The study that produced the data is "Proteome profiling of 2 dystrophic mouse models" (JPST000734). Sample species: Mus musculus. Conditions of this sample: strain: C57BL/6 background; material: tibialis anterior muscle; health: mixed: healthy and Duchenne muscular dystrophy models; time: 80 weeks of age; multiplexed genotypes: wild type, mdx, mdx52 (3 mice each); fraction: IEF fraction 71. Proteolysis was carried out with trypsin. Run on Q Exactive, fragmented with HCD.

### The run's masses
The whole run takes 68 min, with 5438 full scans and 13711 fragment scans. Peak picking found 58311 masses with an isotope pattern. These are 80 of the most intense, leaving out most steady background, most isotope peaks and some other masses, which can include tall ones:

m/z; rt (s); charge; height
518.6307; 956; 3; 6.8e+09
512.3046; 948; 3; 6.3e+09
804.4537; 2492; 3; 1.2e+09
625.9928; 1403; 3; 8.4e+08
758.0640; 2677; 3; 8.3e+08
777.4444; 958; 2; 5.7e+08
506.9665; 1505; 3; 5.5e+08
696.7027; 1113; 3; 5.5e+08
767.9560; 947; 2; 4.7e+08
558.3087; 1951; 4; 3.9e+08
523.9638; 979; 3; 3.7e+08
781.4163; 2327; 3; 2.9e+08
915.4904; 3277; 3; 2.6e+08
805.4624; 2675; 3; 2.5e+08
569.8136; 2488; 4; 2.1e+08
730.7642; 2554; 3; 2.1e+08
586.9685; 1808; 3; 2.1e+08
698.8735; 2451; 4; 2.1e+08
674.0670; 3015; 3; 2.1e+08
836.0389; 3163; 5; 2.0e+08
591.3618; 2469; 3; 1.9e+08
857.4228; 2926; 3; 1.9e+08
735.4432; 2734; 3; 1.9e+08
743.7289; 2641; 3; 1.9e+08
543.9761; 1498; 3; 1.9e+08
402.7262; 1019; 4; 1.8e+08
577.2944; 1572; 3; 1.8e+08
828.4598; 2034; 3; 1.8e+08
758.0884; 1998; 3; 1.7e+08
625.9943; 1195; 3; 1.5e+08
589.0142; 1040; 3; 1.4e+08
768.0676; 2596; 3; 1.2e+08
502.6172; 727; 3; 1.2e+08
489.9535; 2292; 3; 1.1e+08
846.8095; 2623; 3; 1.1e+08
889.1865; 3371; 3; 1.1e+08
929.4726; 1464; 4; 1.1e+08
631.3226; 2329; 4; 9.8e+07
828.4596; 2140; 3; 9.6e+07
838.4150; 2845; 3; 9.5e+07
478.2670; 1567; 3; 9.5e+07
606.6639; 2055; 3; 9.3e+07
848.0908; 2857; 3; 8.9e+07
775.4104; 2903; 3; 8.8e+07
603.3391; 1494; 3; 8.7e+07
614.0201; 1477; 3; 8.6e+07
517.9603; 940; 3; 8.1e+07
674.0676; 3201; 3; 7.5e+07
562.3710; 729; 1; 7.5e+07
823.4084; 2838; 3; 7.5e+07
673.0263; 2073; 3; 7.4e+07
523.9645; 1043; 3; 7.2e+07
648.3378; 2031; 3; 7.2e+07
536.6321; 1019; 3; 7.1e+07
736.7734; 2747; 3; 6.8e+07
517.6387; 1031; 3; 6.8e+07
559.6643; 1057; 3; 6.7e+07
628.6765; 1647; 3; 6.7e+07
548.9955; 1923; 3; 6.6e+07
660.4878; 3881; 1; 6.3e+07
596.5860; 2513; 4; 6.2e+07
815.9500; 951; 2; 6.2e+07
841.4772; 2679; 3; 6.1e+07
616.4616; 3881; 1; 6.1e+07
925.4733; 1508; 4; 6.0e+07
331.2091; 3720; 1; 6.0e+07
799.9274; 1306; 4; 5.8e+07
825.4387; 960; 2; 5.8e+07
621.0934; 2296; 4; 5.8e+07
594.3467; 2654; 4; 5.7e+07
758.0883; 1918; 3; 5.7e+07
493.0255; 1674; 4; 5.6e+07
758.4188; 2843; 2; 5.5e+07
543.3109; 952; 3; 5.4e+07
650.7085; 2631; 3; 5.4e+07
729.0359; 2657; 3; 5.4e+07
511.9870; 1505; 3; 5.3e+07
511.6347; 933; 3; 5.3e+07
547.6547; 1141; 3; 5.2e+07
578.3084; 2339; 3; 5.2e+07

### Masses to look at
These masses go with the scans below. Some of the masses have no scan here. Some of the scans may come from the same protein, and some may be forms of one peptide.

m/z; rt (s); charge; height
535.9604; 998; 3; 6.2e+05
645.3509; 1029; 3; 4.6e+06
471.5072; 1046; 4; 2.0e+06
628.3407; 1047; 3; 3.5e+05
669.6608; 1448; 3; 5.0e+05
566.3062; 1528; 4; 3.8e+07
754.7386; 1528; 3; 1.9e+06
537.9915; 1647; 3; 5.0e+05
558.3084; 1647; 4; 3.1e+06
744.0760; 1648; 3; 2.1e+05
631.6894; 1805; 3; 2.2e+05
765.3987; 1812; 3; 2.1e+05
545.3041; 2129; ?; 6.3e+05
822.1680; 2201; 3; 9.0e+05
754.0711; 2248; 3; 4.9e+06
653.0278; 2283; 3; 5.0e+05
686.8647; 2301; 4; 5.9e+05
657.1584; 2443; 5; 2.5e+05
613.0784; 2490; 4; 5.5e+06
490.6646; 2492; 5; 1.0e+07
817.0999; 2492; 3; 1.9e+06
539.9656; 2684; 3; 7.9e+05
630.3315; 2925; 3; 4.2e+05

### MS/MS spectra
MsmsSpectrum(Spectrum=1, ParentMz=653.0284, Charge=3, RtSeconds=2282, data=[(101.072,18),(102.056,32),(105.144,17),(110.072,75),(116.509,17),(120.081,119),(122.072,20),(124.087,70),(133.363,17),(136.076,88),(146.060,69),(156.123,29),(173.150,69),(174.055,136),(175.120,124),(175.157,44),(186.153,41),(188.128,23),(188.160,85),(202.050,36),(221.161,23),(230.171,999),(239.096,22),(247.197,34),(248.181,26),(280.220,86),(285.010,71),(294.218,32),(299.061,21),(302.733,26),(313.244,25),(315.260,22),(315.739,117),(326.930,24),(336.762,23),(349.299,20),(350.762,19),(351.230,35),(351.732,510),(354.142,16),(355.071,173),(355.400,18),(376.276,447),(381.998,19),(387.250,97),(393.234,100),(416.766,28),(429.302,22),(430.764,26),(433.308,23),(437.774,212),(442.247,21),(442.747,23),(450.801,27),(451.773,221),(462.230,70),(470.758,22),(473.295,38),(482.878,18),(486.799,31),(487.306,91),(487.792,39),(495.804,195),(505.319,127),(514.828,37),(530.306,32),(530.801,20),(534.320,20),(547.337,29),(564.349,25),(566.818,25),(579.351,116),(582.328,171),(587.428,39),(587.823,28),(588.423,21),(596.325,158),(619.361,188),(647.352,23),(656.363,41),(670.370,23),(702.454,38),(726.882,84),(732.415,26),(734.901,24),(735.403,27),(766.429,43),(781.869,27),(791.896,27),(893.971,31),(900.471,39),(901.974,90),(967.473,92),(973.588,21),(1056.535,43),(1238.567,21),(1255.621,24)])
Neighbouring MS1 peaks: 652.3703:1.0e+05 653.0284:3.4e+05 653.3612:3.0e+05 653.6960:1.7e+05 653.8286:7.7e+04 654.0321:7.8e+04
Peak identities: 376.276 (y1), 505.319 (y2), 1255.621 (y9), 587.428 (b1), 294.218 (b1 2+), 702.454 (b2), 351.732 (b2 2+), 582.328 (b6 2+), 726.882 (b9 2+), 487.306 (y2-H2O), 647.352 (p-NH3 3+), 101.072 (immonium Q), 102.056 (immonium E), 120.081 (immonium F), 230.171 (cleaved tag)
Best candidate: (+229.16)-K(+229.16)DFAQDMGTEK(+229.16)
Posterior probability: 0.30
Close rivals: -
Protein: Excitatory amino acid transporter 5 (Slc1a7, Q8JZR4), if the peptide is right

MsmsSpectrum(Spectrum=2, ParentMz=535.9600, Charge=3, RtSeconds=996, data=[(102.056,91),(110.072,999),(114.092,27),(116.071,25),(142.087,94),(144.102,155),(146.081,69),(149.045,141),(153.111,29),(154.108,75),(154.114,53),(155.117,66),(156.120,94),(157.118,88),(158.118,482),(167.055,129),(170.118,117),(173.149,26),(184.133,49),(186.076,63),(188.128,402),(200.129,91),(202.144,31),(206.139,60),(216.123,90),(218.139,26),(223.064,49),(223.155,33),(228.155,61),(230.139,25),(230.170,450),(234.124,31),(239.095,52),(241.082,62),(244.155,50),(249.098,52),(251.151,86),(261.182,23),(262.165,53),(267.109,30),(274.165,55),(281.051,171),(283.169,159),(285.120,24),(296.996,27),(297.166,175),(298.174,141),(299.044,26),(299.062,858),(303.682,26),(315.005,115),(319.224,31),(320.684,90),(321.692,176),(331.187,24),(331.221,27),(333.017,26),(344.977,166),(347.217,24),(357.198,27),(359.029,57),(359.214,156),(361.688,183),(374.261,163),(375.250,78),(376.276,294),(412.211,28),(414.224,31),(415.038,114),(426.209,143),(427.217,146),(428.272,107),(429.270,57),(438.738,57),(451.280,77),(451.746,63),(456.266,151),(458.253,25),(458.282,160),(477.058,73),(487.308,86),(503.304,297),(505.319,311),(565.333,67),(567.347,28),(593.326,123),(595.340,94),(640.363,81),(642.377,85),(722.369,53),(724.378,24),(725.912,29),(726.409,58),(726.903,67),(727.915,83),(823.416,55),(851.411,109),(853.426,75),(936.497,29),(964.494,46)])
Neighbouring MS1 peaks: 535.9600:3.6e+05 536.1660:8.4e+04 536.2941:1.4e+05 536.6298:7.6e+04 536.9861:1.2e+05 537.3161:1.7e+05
Peak identities: no ion series assigned
Best candidate: none found

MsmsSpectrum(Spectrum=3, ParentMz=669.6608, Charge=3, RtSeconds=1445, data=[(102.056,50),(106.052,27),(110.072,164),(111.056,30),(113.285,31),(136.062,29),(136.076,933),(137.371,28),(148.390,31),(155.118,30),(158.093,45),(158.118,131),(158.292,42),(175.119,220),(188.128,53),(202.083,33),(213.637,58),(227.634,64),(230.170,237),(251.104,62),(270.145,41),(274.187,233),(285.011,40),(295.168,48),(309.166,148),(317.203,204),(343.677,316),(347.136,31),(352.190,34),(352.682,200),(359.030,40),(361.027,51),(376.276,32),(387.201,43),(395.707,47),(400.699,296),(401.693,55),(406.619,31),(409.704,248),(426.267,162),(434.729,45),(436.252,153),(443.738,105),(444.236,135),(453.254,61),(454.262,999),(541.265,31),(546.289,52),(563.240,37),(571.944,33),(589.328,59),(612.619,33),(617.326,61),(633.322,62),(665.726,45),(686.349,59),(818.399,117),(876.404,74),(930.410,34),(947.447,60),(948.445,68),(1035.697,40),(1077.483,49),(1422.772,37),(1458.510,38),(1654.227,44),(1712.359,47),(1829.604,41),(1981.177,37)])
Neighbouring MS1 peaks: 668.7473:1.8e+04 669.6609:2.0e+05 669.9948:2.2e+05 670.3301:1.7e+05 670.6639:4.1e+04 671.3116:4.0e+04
Peak identities: 175.119 (y1), 274.187 (y2), 546.289 (y4), 633.322 (y5), 876.404 (y7), 947.447 (y8), 317.203 (b1), 454.262 (b2), 227.634 (b2 2+), 617.326 (b3), 309.166 (b3 2+), 352.682 (b4 2+), 818.399 (b5), 409.704 (b5 2+), 158.093 (y1-NH3), 930.410 (y8-NH3), 436.252 (b2-H2O), 686.349 (b4-H2O), 343.677 (b4-H2O 2+), 400.699 (b5-H2O 2+), 426.267 (a2), 589.328 (a3), 202.083 (int. SN), 251.104 (int. YS), 102.056 (immonium E), 110.072 (immonium H), 136.076 (immonium Y), 230.170 (cleaved tag), 948.445 (y8 iso1)
Best candidate: (+229.16)-SHYSNIEANESE(+14.02)EVR
Posterior probability: 0.45
Close rivals: (+229.16)-SHYSNIEANESEE(+14.02)VR (confidence 0.45)
Localization is not certain.
Protein: Calpain small subunit 1 (Capns1, O88456)

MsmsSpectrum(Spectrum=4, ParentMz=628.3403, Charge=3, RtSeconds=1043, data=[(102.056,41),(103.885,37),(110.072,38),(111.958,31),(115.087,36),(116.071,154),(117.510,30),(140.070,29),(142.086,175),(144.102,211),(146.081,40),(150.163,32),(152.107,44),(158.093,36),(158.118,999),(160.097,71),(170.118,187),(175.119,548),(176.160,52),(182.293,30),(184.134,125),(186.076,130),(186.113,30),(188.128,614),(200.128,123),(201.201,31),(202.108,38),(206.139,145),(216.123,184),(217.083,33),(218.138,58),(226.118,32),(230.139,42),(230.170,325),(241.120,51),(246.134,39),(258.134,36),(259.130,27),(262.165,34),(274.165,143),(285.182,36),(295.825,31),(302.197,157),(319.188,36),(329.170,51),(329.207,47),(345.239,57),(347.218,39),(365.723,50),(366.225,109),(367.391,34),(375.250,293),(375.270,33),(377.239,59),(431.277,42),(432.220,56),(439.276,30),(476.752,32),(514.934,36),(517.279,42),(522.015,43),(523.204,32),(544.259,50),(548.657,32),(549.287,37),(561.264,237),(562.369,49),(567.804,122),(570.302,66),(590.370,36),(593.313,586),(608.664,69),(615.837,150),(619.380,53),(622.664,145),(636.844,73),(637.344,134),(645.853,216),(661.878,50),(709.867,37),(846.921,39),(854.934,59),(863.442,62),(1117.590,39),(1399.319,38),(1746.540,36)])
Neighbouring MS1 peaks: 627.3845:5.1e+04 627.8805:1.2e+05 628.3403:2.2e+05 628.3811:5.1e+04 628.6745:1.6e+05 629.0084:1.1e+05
Peak identities: 175.119 (y1), 432.220 (y3), 561.264 (y4), 517.279 (y6 2+), 645.853 (y8 2+), 377.239 (b1), 593.313 (b3), 661.878 (b7 2+), 158.093 (y1-NH3), 636.844 (y8-H2O 2+), 637.344 (y8-NH3 2+), 622.664 (p-NH3 3+), 102.056 (immonium E), 230.170 (cleaved tag)
Best candidate: (+229.16)-FTDTRK(+229.16)DEQER
Posterior probability: 0.99
Close rivals: -
Protein: Elongation factor 2 (Eef2, P58252)

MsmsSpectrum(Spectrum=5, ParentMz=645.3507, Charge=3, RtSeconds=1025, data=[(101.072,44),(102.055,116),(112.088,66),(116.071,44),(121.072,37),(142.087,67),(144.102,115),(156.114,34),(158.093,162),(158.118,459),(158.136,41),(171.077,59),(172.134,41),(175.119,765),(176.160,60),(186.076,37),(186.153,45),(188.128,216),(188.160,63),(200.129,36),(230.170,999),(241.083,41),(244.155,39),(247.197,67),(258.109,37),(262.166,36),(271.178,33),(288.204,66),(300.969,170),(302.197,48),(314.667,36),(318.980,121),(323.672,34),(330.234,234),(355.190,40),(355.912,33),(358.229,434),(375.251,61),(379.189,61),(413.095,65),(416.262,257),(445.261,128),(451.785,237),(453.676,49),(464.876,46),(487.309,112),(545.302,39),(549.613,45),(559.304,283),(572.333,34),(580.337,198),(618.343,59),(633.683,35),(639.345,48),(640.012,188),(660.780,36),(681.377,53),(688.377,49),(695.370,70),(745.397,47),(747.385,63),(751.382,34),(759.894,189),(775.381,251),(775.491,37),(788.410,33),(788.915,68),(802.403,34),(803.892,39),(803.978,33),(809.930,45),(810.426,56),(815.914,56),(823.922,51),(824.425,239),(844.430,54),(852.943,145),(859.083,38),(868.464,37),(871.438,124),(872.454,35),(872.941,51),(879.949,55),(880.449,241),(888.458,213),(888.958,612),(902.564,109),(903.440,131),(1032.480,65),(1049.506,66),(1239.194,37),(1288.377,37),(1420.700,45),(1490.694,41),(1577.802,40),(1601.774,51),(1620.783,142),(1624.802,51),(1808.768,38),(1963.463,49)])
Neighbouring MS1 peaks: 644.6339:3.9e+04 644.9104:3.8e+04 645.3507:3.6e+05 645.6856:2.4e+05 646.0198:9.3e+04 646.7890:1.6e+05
Peak identities: 175.119 (y1), 288.204 (y2), 416.262 (y3), 545.302 (y4), 902.564 (y5), 451.785 (y5 2+), 580.337 (y7 2+), 688.377 (y9 2+), 745.397 (y10 2+), 788.915 (y11 2+), 358.229 (b1), 445.261 (b2), 559.304 (b3), 775.381 (b5), 903.440 (b6), 1032.480 (b7), 695.370 (b8 2+), 759.894 (b9 2+), 823.922 (b10 2+), 158.093 (y1-NH3), 271.178 (y2-NH3), 751.382 (b9-NH3 2+), 330.234 (a1), 747.385 (a5), 639.345 (p-H2O 3+), 101.072 (immonium Q), 102.055 (immonium E), 112.088 (immonium R-NH3), 230.170 (cleaved tag)
Best candidate: (+229.16)-QSNSEQEK(+229.16)EQLR
Posterior probability: 0.99
Close rivals: -
Protein: Inter-alpha-trypsin inhibitor heavy chain H5 (Itih5, Q8BJD1)

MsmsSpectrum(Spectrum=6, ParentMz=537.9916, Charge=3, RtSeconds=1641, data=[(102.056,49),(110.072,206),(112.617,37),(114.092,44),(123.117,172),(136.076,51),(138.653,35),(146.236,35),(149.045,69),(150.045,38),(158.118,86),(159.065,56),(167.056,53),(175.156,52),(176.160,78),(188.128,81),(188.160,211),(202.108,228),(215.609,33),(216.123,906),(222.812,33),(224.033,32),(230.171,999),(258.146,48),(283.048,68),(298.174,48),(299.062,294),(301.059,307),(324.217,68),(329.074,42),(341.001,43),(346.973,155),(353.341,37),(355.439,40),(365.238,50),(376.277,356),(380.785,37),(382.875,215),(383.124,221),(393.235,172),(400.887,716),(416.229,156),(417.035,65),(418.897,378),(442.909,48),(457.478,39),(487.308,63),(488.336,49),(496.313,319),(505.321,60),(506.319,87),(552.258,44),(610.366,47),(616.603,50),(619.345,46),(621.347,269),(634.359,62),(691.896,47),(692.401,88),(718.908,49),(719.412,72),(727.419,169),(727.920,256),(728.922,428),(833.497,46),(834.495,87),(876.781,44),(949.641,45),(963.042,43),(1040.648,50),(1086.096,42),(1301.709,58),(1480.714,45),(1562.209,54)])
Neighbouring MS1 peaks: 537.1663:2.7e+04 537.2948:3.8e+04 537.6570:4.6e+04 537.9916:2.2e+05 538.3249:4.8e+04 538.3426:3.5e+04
Peak identities: 376.277 (y1), 505.321 (y2), 634.359 (y3), 496.313 (y4 2+), 610.366 (y6 2+), 393.235 (b1), 506.319 (b2), 621.347 (b3), 487.308 (y2-H2O), 365.238 (a1), 102.056 (immonium E), 136.076 (immonium Y), 230.171 (cleaved tag)
Best candidate: (+229.16)-YLDK(+229.16)EEK(+229.16)
Posterior probability: 0.99
Close rivals: -
Protein: Serine palmitoyltransferase 1 (Sptlc1, O35704)

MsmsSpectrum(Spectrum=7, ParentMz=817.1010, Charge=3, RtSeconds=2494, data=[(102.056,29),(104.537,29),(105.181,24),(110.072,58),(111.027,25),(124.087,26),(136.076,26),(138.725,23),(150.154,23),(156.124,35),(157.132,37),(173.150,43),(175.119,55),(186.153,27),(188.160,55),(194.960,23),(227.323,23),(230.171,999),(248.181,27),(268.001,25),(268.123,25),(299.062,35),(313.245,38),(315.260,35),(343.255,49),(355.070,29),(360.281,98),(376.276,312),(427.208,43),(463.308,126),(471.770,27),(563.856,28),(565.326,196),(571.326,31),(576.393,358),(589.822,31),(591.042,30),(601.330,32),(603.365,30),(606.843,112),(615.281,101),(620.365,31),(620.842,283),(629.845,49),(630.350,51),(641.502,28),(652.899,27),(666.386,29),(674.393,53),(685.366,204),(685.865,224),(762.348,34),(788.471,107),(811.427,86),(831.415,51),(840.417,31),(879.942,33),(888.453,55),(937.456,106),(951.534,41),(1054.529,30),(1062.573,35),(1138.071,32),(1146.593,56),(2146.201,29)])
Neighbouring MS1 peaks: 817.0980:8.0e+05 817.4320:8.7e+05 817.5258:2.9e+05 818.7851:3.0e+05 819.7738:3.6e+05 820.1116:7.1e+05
Peak identities: 376.276 (y1), 463.308 (y2), 576.393 (y3), 788.471 (y5), 951.534 (y6), 343.255 (b1), 620.365 (b3), 685.366 (b7 2+), 831.415 (b9 2+), 879.942 (b10 2+), 937.456 (b11 2+), 674.393 (y4-NH3), 1062.573 (y7-H2O), 615.281 (y8-H2O 2+), 315.260 (a1), 811.427 (p-NH3 3+), 102.056 (immonium E), 136.076 (immonium Y), 230.171 (cleaved tag), 685.865 (b7 2+ iso1)
Best candidate: (+229.16)-LNYK(+229.16)PQEEYPDLSK(+229.16), carrying a calcium ion in place of two protons (+37.947 Da) at an undetermined site
Posterior probability: 0.90
Close rivals: -
Protein: Creatine kinase M-type (Ckm, P07310)

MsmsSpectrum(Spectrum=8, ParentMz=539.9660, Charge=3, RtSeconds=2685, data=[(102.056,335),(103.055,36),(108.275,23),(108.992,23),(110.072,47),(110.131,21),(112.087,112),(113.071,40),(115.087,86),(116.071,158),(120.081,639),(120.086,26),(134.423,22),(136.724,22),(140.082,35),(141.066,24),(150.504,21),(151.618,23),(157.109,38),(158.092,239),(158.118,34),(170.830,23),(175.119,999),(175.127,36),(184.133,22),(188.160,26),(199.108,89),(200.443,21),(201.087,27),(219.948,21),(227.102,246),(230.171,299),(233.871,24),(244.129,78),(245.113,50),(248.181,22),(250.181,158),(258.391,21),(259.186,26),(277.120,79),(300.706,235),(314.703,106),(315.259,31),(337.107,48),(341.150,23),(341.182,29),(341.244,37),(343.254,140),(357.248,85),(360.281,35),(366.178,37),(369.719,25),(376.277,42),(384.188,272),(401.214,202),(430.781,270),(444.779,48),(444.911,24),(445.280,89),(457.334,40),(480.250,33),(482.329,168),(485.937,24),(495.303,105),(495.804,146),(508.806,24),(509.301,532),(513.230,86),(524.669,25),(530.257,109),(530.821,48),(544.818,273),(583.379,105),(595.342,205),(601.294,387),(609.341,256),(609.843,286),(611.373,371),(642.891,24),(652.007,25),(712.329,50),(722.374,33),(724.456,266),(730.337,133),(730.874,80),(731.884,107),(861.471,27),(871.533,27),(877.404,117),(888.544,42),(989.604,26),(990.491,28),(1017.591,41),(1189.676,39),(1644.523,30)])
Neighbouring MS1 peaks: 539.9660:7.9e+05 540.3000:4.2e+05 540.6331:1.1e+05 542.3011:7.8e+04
Peak identities: no ion series assigned
Best candidate: unidentified

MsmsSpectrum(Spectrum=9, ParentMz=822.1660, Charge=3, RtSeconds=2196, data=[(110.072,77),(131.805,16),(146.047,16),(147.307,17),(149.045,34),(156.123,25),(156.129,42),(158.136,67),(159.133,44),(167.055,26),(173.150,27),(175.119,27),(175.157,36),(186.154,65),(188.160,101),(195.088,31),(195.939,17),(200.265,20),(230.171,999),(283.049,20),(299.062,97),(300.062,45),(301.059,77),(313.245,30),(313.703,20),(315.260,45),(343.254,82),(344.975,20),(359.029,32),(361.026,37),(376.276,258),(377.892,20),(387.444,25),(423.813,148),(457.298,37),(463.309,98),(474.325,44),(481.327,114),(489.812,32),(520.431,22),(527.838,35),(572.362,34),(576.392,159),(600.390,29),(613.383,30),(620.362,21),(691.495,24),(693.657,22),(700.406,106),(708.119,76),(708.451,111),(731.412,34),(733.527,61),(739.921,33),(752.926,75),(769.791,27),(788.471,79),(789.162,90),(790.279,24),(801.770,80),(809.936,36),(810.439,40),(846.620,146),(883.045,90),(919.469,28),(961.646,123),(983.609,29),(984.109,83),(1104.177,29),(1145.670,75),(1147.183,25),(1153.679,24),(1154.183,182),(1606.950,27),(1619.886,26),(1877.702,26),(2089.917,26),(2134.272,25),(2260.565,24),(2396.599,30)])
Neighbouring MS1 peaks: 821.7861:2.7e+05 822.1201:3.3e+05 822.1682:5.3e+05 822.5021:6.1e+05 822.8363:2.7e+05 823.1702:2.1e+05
Peak identities: 376.276 (y1), 733.527 (y2), 846.620 (y3), 423.813 (y3 2+), 961.646 (y4), 481.327 (y4 2+), 457.298 (b5 2+), 809.936 (b11 2+), 230.171 (cleaved tag), 810.439 (b11 2+ iso1)
Best candidate: (+229.16)-AK(+229.16)GPTWM(+15.99)GLSDLK(+229.16)K(+229.16)
Posterior probability: 0.65
Close rivals: -
Protein: CD209 antigen-like protein B (Cd209b, Q8CJ91), if the peptide is right

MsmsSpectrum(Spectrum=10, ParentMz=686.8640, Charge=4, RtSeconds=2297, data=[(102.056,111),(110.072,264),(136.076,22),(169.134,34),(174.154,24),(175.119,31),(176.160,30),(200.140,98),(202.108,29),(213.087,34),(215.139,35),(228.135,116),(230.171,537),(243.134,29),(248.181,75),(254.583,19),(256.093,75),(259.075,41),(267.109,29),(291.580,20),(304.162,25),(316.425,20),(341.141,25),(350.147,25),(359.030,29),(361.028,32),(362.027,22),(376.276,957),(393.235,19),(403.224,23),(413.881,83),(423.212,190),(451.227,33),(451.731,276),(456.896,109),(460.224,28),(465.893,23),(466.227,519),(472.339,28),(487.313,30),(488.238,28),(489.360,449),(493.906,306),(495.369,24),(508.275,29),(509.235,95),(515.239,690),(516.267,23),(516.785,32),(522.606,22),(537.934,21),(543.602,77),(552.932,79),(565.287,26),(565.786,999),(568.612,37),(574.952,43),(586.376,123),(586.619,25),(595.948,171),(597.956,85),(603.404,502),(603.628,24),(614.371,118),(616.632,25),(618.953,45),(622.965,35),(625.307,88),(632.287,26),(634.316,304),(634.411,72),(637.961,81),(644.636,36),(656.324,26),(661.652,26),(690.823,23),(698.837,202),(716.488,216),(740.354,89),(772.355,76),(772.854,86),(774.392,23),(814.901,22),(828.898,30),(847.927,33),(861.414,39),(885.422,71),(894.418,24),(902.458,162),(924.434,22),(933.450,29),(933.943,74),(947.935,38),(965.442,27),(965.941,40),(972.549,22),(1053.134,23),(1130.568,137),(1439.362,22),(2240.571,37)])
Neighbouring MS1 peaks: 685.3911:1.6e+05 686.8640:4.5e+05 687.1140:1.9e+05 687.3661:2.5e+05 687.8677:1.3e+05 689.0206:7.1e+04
Peak identities: 376.276 (y1), 489.360 (y2), 603.404 (y3), 716.488 (y4), 565.287 (y18 4+), 902.458 (b6), 451.731 (b6 2+), 508.275 (b7 2+), 1130.568 (b8), 565.786 (b8 2+), 634.316 (b9 2+), 423.212 (b9 3+), 698.837 (b10 2+), 466.227 (b10 3+), 772.355 (b11 2+), 515.239 (b11 3+), 828.898 (b12 2+), 552.932 (b12 3+), 595.948 (b13 3+), 965.442 (b15 2+), 472.339 (y2-NH3), 586.376 (y3-NH3), 885.422 (b6-NH3), 625.307 (b9-H2O 2+), 200.140 (int. IN-CO), 215.139 (int. IE-CO), 228.135 (int. IN), 243.134 (int. IE), 267.109 (int. HE), 102.056 (immonium E), 110.072 (immonium H), 230.171 (cleaved tag), 772.854 (b11 2+ iso1), 965.941 (b15 2+ iso1)
Best candidate: (+229.16)-TREGNDLDHEM(+15.99)IESGVINLK(+229.16)
Posterior probability: 0.75
Close rivals: -

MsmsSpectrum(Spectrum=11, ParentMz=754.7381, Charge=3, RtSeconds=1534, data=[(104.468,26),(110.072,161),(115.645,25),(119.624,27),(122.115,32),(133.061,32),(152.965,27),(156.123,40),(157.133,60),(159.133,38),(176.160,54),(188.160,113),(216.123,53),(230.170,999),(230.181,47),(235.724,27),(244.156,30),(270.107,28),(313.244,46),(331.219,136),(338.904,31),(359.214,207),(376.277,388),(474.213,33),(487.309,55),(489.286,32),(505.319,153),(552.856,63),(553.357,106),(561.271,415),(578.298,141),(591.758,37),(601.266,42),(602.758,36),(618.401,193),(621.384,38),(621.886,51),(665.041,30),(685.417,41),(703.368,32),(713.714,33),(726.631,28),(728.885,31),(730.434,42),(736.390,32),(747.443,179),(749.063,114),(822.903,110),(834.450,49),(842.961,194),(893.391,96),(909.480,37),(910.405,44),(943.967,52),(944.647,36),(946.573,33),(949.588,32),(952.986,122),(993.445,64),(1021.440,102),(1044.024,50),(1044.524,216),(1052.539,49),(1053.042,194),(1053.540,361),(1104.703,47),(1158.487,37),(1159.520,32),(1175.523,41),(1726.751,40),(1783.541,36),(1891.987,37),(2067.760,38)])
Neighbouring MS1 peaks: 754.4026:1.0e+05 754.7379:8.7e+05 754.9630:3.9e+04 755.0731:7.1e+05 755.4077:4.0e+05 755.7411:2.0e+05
Peak identities: 376.277 (y1), 505.319 (y2), 618.401 (y3), 747.443 (y4), 1104.703 (y5), 552.856 (y5 2+), 621.384 (y6 2+), 685.417 (y7 2+), 359.214 (b1), 561.271 (b3), 893.391 (b5), 1021.440 (b6), 1158.487 (b7), 822.903 (b9 2+), 943.967 (b11 2+), 487.309 (y2-H2O), 244.156 (y2-H2O 2+), 842.961 (y9-NH3 2+), 331.219 (a1), 993.445 (a6), 749.063 (p-NH3 3+), 110.072 (immonium H), 230.170 (cleaved tag), 621.886 (y6 2+ iso1)
Best candidate: (+229.16)-ESDW(+31.99)NQHK(+229.16)ELEK(+229.16)
Posterior probability: 0.90
Close rivals: -
Protein: Myc box-dependent-interacting protein 1 (Bin1, O08539)

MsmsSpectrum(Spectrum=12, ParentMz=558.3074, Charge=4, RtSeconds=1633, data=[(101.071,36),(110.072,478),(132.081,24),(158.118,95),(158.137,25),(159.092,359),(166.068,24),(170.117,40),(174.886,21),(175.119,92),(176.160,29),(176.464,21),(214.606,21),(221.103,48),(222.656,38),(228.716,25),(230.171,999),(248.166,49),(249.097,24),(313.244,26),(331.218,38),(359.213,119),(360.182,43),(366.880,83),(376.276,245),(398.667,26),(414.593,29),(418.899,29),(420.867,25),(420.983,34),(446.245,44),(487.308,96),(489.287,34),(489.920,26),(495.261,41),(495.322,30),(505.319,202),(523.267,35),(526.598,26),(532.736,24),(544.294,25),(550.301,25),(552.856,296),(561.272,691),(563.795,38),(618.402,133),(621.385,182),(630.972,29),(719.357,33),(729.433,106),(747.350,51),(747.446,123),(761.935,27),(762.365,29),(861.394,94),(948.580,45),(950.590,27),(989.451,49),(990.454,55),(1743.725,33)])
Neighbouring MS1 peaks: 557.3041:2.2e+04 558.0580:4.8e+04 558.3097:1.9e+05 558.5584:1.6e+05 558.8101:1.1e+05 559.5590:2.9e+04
Against scan 11, the neutral mass is about 31.99 Da lighter. Recurring here: scan 11's b1, b3, y1, y2, y3, y4, y5 2+ and y6 2+. Shifted by that mass: that scan's b5 to 861.394, b6 to 989.451.
Peak identities: 376.276 (y1), 505.319 (y2), 618.402 (y3), 747.446 (y4), 552.856 (y5 2+), 621.385 (y6 2+), 414.593 (y6 3+), 359.213 (b1), 446.245 (b2), 561.272 (b3), 747.350 (b4), 861.394 (b5), 989.451 (b6), 495.261 (b8 3+), 487.308 (y2-H2O), 729.433 (y4-H2O), 331.218 (a1), 719.357 (a4), 495.322 (int. HK(+229.16)), 101.071 (immonium Q), 110.072 (immonium H), 159.092 (immonium W), 230.171 (cleaved tag), 990.454 (b6 iso1)
Best candidate: (+229.16)-ESDWNQHK(+229.16)ELEK(+229.16)
Posterior probability: 0.99
Close rivals: -
Protein: Myc box-dependent-interacting protein 1 (Bin1, O08539)

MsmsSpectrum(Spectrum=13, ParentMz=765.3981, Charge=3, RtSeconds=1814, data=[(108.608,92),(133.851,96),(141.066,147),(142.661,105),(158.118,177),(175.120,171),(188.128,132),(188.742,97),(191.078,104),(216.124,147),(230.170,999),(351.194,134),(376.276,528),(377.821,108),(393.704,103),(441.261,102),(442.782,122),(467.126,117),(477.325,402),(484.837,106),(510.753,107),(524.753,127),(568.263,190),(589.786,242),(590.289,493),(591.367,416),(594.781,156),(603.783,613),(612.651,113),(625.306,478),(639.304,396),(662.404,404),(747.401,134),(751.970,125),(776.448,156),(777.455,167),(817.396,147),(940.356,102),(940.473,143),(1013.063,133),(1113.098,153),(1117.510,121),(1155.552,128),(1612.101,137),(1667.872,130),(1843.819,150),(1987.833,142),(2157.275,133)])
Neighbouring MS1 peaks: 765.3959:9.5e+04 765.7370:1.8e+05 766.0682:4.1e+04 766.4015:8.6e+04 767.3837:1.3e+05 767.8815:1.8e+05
Peak identities: 376.276 (y1), 477.325 (y2), 591.367 (y3), 662.404 (y4), 776.448 (y5), 351.194 (b4 2+), 524.753 (b6 2+), 568.263 (b7 2+), 603.783 (b8 2+), 639.304 (b9 2+), 1117.510 (b7-H2O), 594.781 (b8-H2O 2+), 230.170 (cleaved tag)
Best candidate: (+229.16)-GREEW(+31.99)ESAALQNANTK(+229.16)
Posterior probability: 0.85
Close rivals: -
Protein: E3 ubiquitin-protein ligase UBR4 (Ubr4, A2AN08)

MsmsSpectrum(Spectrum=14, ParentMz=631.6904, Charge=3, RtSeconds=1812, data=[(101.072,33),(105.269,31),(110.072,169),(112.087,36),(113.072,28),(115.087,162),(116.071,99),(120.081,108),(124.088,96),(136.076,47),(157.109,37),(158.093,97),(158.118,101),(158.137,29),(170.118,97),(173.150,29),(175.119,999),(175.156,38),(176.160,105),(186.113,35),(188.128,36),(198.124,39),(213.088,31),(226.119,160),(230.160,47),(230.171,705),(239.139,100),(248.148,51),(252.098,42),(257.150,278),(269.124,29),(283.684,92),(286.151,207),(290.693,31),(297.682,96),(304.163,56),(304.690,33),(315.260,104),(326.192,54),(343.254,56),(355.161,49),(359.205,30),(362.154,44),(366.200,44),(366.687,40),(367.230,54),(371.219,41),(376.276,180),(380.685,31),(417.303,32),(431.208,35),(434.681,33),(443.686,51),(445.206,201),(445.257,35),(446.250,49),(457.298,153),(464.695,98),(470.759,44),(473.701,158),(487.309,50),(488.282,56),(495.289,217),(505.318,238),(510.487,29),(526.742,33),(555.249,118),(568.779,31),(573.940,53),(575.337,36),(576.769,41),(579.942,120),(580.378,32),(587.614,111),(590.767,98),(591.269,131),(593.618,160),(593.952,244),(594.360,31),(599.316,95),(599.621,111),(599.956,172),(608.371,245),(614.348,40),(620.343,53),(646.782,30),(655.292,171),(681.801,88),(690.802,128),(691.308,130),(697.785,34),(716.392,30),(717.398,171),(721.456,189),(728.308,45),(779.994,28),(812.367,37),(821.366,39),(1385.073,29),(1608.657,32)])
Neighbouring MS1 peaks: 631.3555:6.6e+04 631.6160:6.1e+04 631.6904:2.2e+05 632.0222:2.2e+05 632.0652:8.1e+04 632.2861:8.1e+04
Peak identities: 376.276 (y1), 505.318 (y2), 620.343 (y3), 717.398 (y4), 359.205 (y4 2+), 367.230 (b1), 495.289 (b2), 248.148 (b2 2+), 608.371 (b3), 304.690 (b3 2+), 721.456 (b4), 487.309 (y2-H2O), 239.139 (b2-H2O 2+), 580.378 (a3), 101.072 (immonium Q), 110.072 (immonium H), 230.171 (cleaved tag)
Best candidate: (+229.16)-HQLLPQETPDEK(+229.16)
Posterior probability: 0.99
Close rivals: -
Protein: Pleckstrin homology domain-containing family M member 1 (Plekhm1, Q7TSI1)

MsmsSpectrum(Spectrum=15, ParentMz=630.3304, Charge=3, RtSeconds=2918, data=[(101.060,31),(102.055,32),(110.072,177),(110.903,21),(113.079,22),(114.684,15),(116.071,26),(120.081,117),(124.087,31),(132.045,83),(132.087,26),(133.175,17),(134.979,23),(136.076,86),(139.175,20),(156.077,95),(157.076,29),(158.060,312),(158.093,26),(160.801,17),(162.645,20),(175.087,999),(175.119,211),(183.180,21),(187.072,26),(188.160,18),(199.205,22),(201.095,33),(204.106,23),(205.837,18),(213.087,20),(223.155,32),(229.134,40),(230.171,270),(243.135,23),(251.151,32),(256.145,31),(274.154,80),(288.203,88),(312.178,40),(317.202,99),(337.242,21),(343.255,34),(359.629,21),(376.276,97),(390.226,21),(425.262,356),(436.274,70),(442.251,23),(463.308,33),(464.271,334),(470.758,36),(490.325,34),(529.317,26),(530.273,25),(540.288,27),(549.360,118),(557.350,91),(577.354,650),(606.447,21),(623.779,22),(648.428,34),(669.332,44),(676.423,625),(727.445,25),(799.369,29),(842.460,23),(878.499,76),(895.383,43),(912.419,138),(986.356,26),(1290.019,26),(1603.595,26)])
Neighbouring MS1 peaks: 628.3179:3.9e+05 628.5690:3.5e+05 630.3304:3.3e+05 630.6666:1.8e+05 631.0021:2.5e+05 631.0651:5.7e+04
Peak identities: no ion series assigned
Best candidate: unassigned

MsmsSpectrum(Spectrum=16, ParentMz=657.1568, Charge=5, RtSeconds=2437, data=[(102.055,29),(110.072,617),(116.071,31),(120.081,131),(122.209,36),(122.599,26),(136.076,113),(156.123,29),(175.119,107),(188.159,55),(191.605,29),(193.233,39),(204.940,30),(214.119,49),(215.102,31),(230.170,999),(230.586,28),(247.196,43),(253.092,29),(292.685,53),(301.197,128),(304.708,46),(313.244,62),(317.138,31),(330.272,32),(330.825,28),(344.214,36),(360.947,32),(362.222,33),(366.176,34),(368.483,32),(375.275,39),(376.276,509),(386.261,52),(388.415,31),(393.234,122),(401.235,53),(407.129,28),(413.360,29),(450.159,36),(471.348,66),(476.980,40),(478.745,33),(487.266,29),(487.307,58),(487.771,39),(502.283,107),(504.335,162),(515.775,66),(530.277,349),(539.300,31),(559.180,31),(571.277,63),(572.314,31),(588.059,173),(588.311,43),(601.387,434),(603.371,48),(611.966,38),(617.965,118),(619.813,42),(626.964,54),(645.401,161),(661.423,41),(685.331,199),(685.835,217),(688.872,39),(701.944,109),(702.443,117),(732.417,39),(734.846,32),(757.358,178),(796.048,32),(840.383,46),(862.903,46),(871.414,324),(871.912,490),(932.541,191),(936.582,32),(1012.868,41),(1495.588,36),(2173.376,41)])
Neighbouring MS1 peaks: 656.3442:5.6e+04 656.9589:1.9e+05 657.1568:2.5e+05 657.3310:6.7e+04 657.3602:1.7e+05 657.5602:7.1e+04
Peak identities: 376.276 (y1), 504.335 (y2), 601.387 (y3), 301.197 (y3 2+), 932.541 (y6), 645.401 (y7 2+), 701.944 (y8 2+), 344.214 (b1), 401.235 (b2), 530.277 (b3), 571.277 (b9 2+), 685.331 (b11 2+), 757.358 (b13 2+), 871.414 (b15 2+), 626.964 (b16 3+), 487.307 (y2-NH3), 292.685 (y3-NH3 2+), 862.903 (b15-NH3 2+), 502.283 (a3), 253.092 (int. DH), 366.176 (int. LDH), 471.348 (int. LK(+229.16)), 102.055 (immonium E), 110.072 (immonium H), 120.081 (immonium F), 230.170 (cleaved tag), 685.835 (b11 2+ iso1), 702.443 (y8 2+ iso1), 871.912 (b15 2+ iso1)
Best candidate: (+229.16)-NGEPGERGDLDSGLDHLK(+229.16)PSFPQK(+229.16) selected as M+1
Posterior probability: 0.99
Close rivals: -
Protein: X-ray repair cross-complementing protein 5 (Xrcc5, P27641)

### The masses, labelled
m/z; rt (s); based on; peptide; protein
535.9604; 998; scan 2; unknown; -
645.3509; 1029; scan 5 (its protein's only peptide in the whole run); (+229.16)-QSNSEQEK(+229.16)EQLR; Itih5 (rests on one peptide)
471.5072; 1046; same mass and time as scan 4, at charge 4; (+229.16)-FTDTRK(+229.16)DEQER; Eef2
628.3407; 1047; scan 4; (+229.16)-FTDTRK(+229.16)DEQER; Eef2
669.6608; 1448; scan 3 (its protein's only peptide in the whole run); (+229.16)-SHYSNIEANESE(+14.02)EVR (site uncertain); Capns1 (rests on one peptide)
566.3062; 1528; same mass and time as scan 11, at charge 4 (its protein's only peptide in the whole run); (+229.16)-ESDW(+31.99)NQHK(+229.16)ELEK(+229.16); Bin1 (rests on one peptide)
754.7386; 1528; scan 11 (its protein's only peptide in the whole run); (+229.16)-ESDW(+31.99)NQHK(+229.16)ELEK(+229.16); Bin1 (rests on one peptide)
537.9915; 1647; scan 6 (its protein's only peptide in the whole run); (+229.16)-YLDK(+229.16)EEK(+229.16); Sptlc1 (rests on one peptide)
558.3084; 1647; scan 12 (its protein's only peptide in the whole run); (+229.16)-ESDWNQHK(+229.16)ELEK(+229.16); Bin1 (rests on one peptide)
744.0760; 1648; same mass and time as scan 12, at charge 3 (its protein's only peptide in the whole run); (+229.16)-ESDWNQHK(+229.16)ELEK(+229.16); Bin1 (rests on one peptide)
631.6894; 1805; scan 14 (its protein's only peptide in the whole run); (+229.16)-HQLLPQETPDEK(+229.16); Plekhm1 (rests on one peptide)
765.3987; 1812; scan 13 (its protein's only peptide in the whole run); (+229.16)-GREEW(+31.99)ESAALQNANTK(+229.16); Ubr4 (rests on one peptide)
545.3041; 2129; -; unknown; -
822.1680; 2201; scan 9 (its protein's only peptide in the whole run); (+229.16)-AK(+229.16)GPTWM(+15.99)GLSDLK(+229.16)K(+229.16) (uncertain); Cd209b, if the peptide is right (rests on one peptide)
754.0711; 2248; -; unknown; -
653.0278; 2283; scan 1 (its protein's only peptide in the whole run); (+229.16)-K(+229.16)DFAQDMGTEK(+229.16) (only a guess); Slc1a7, if the peptide is right (rests on one peptide)
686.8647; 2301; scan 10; (+229.16)-TREGNDLDHEM(+15.99)IESGVINLK(+229.16) (uncertain); -
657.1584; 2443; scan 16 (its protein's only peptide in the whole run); (+229.16)-NGEPGERGDLDSGLDHLK(+229.16)PSFPQK(+229.16) selected as M+1; Xrcc5 (rests on one peptide)
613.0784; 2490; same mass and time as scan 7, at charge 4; (+229.16)-LNYK(+229.16)PQEEYPDLSK(+229.16) + a calcium ion in place of two protons (+37.947 Da) (site open); Ckm
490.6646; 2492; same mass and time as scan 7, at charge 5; (+229.16)-LNYK(+229.16)PQEEYPDLSK(+229.16) plus a calcium ion in place of two protons (+37.947 Da), site not determined; Ckm
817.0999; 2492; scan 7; (+229.16)-LNYK(+229.16)PQEEYPDLSK(+229.16) with a calcium ion in place of two protons (+37.947 Da) (unlocalised); Ckm
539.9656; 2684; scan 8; unknown; -
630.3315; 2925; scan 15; unknown; -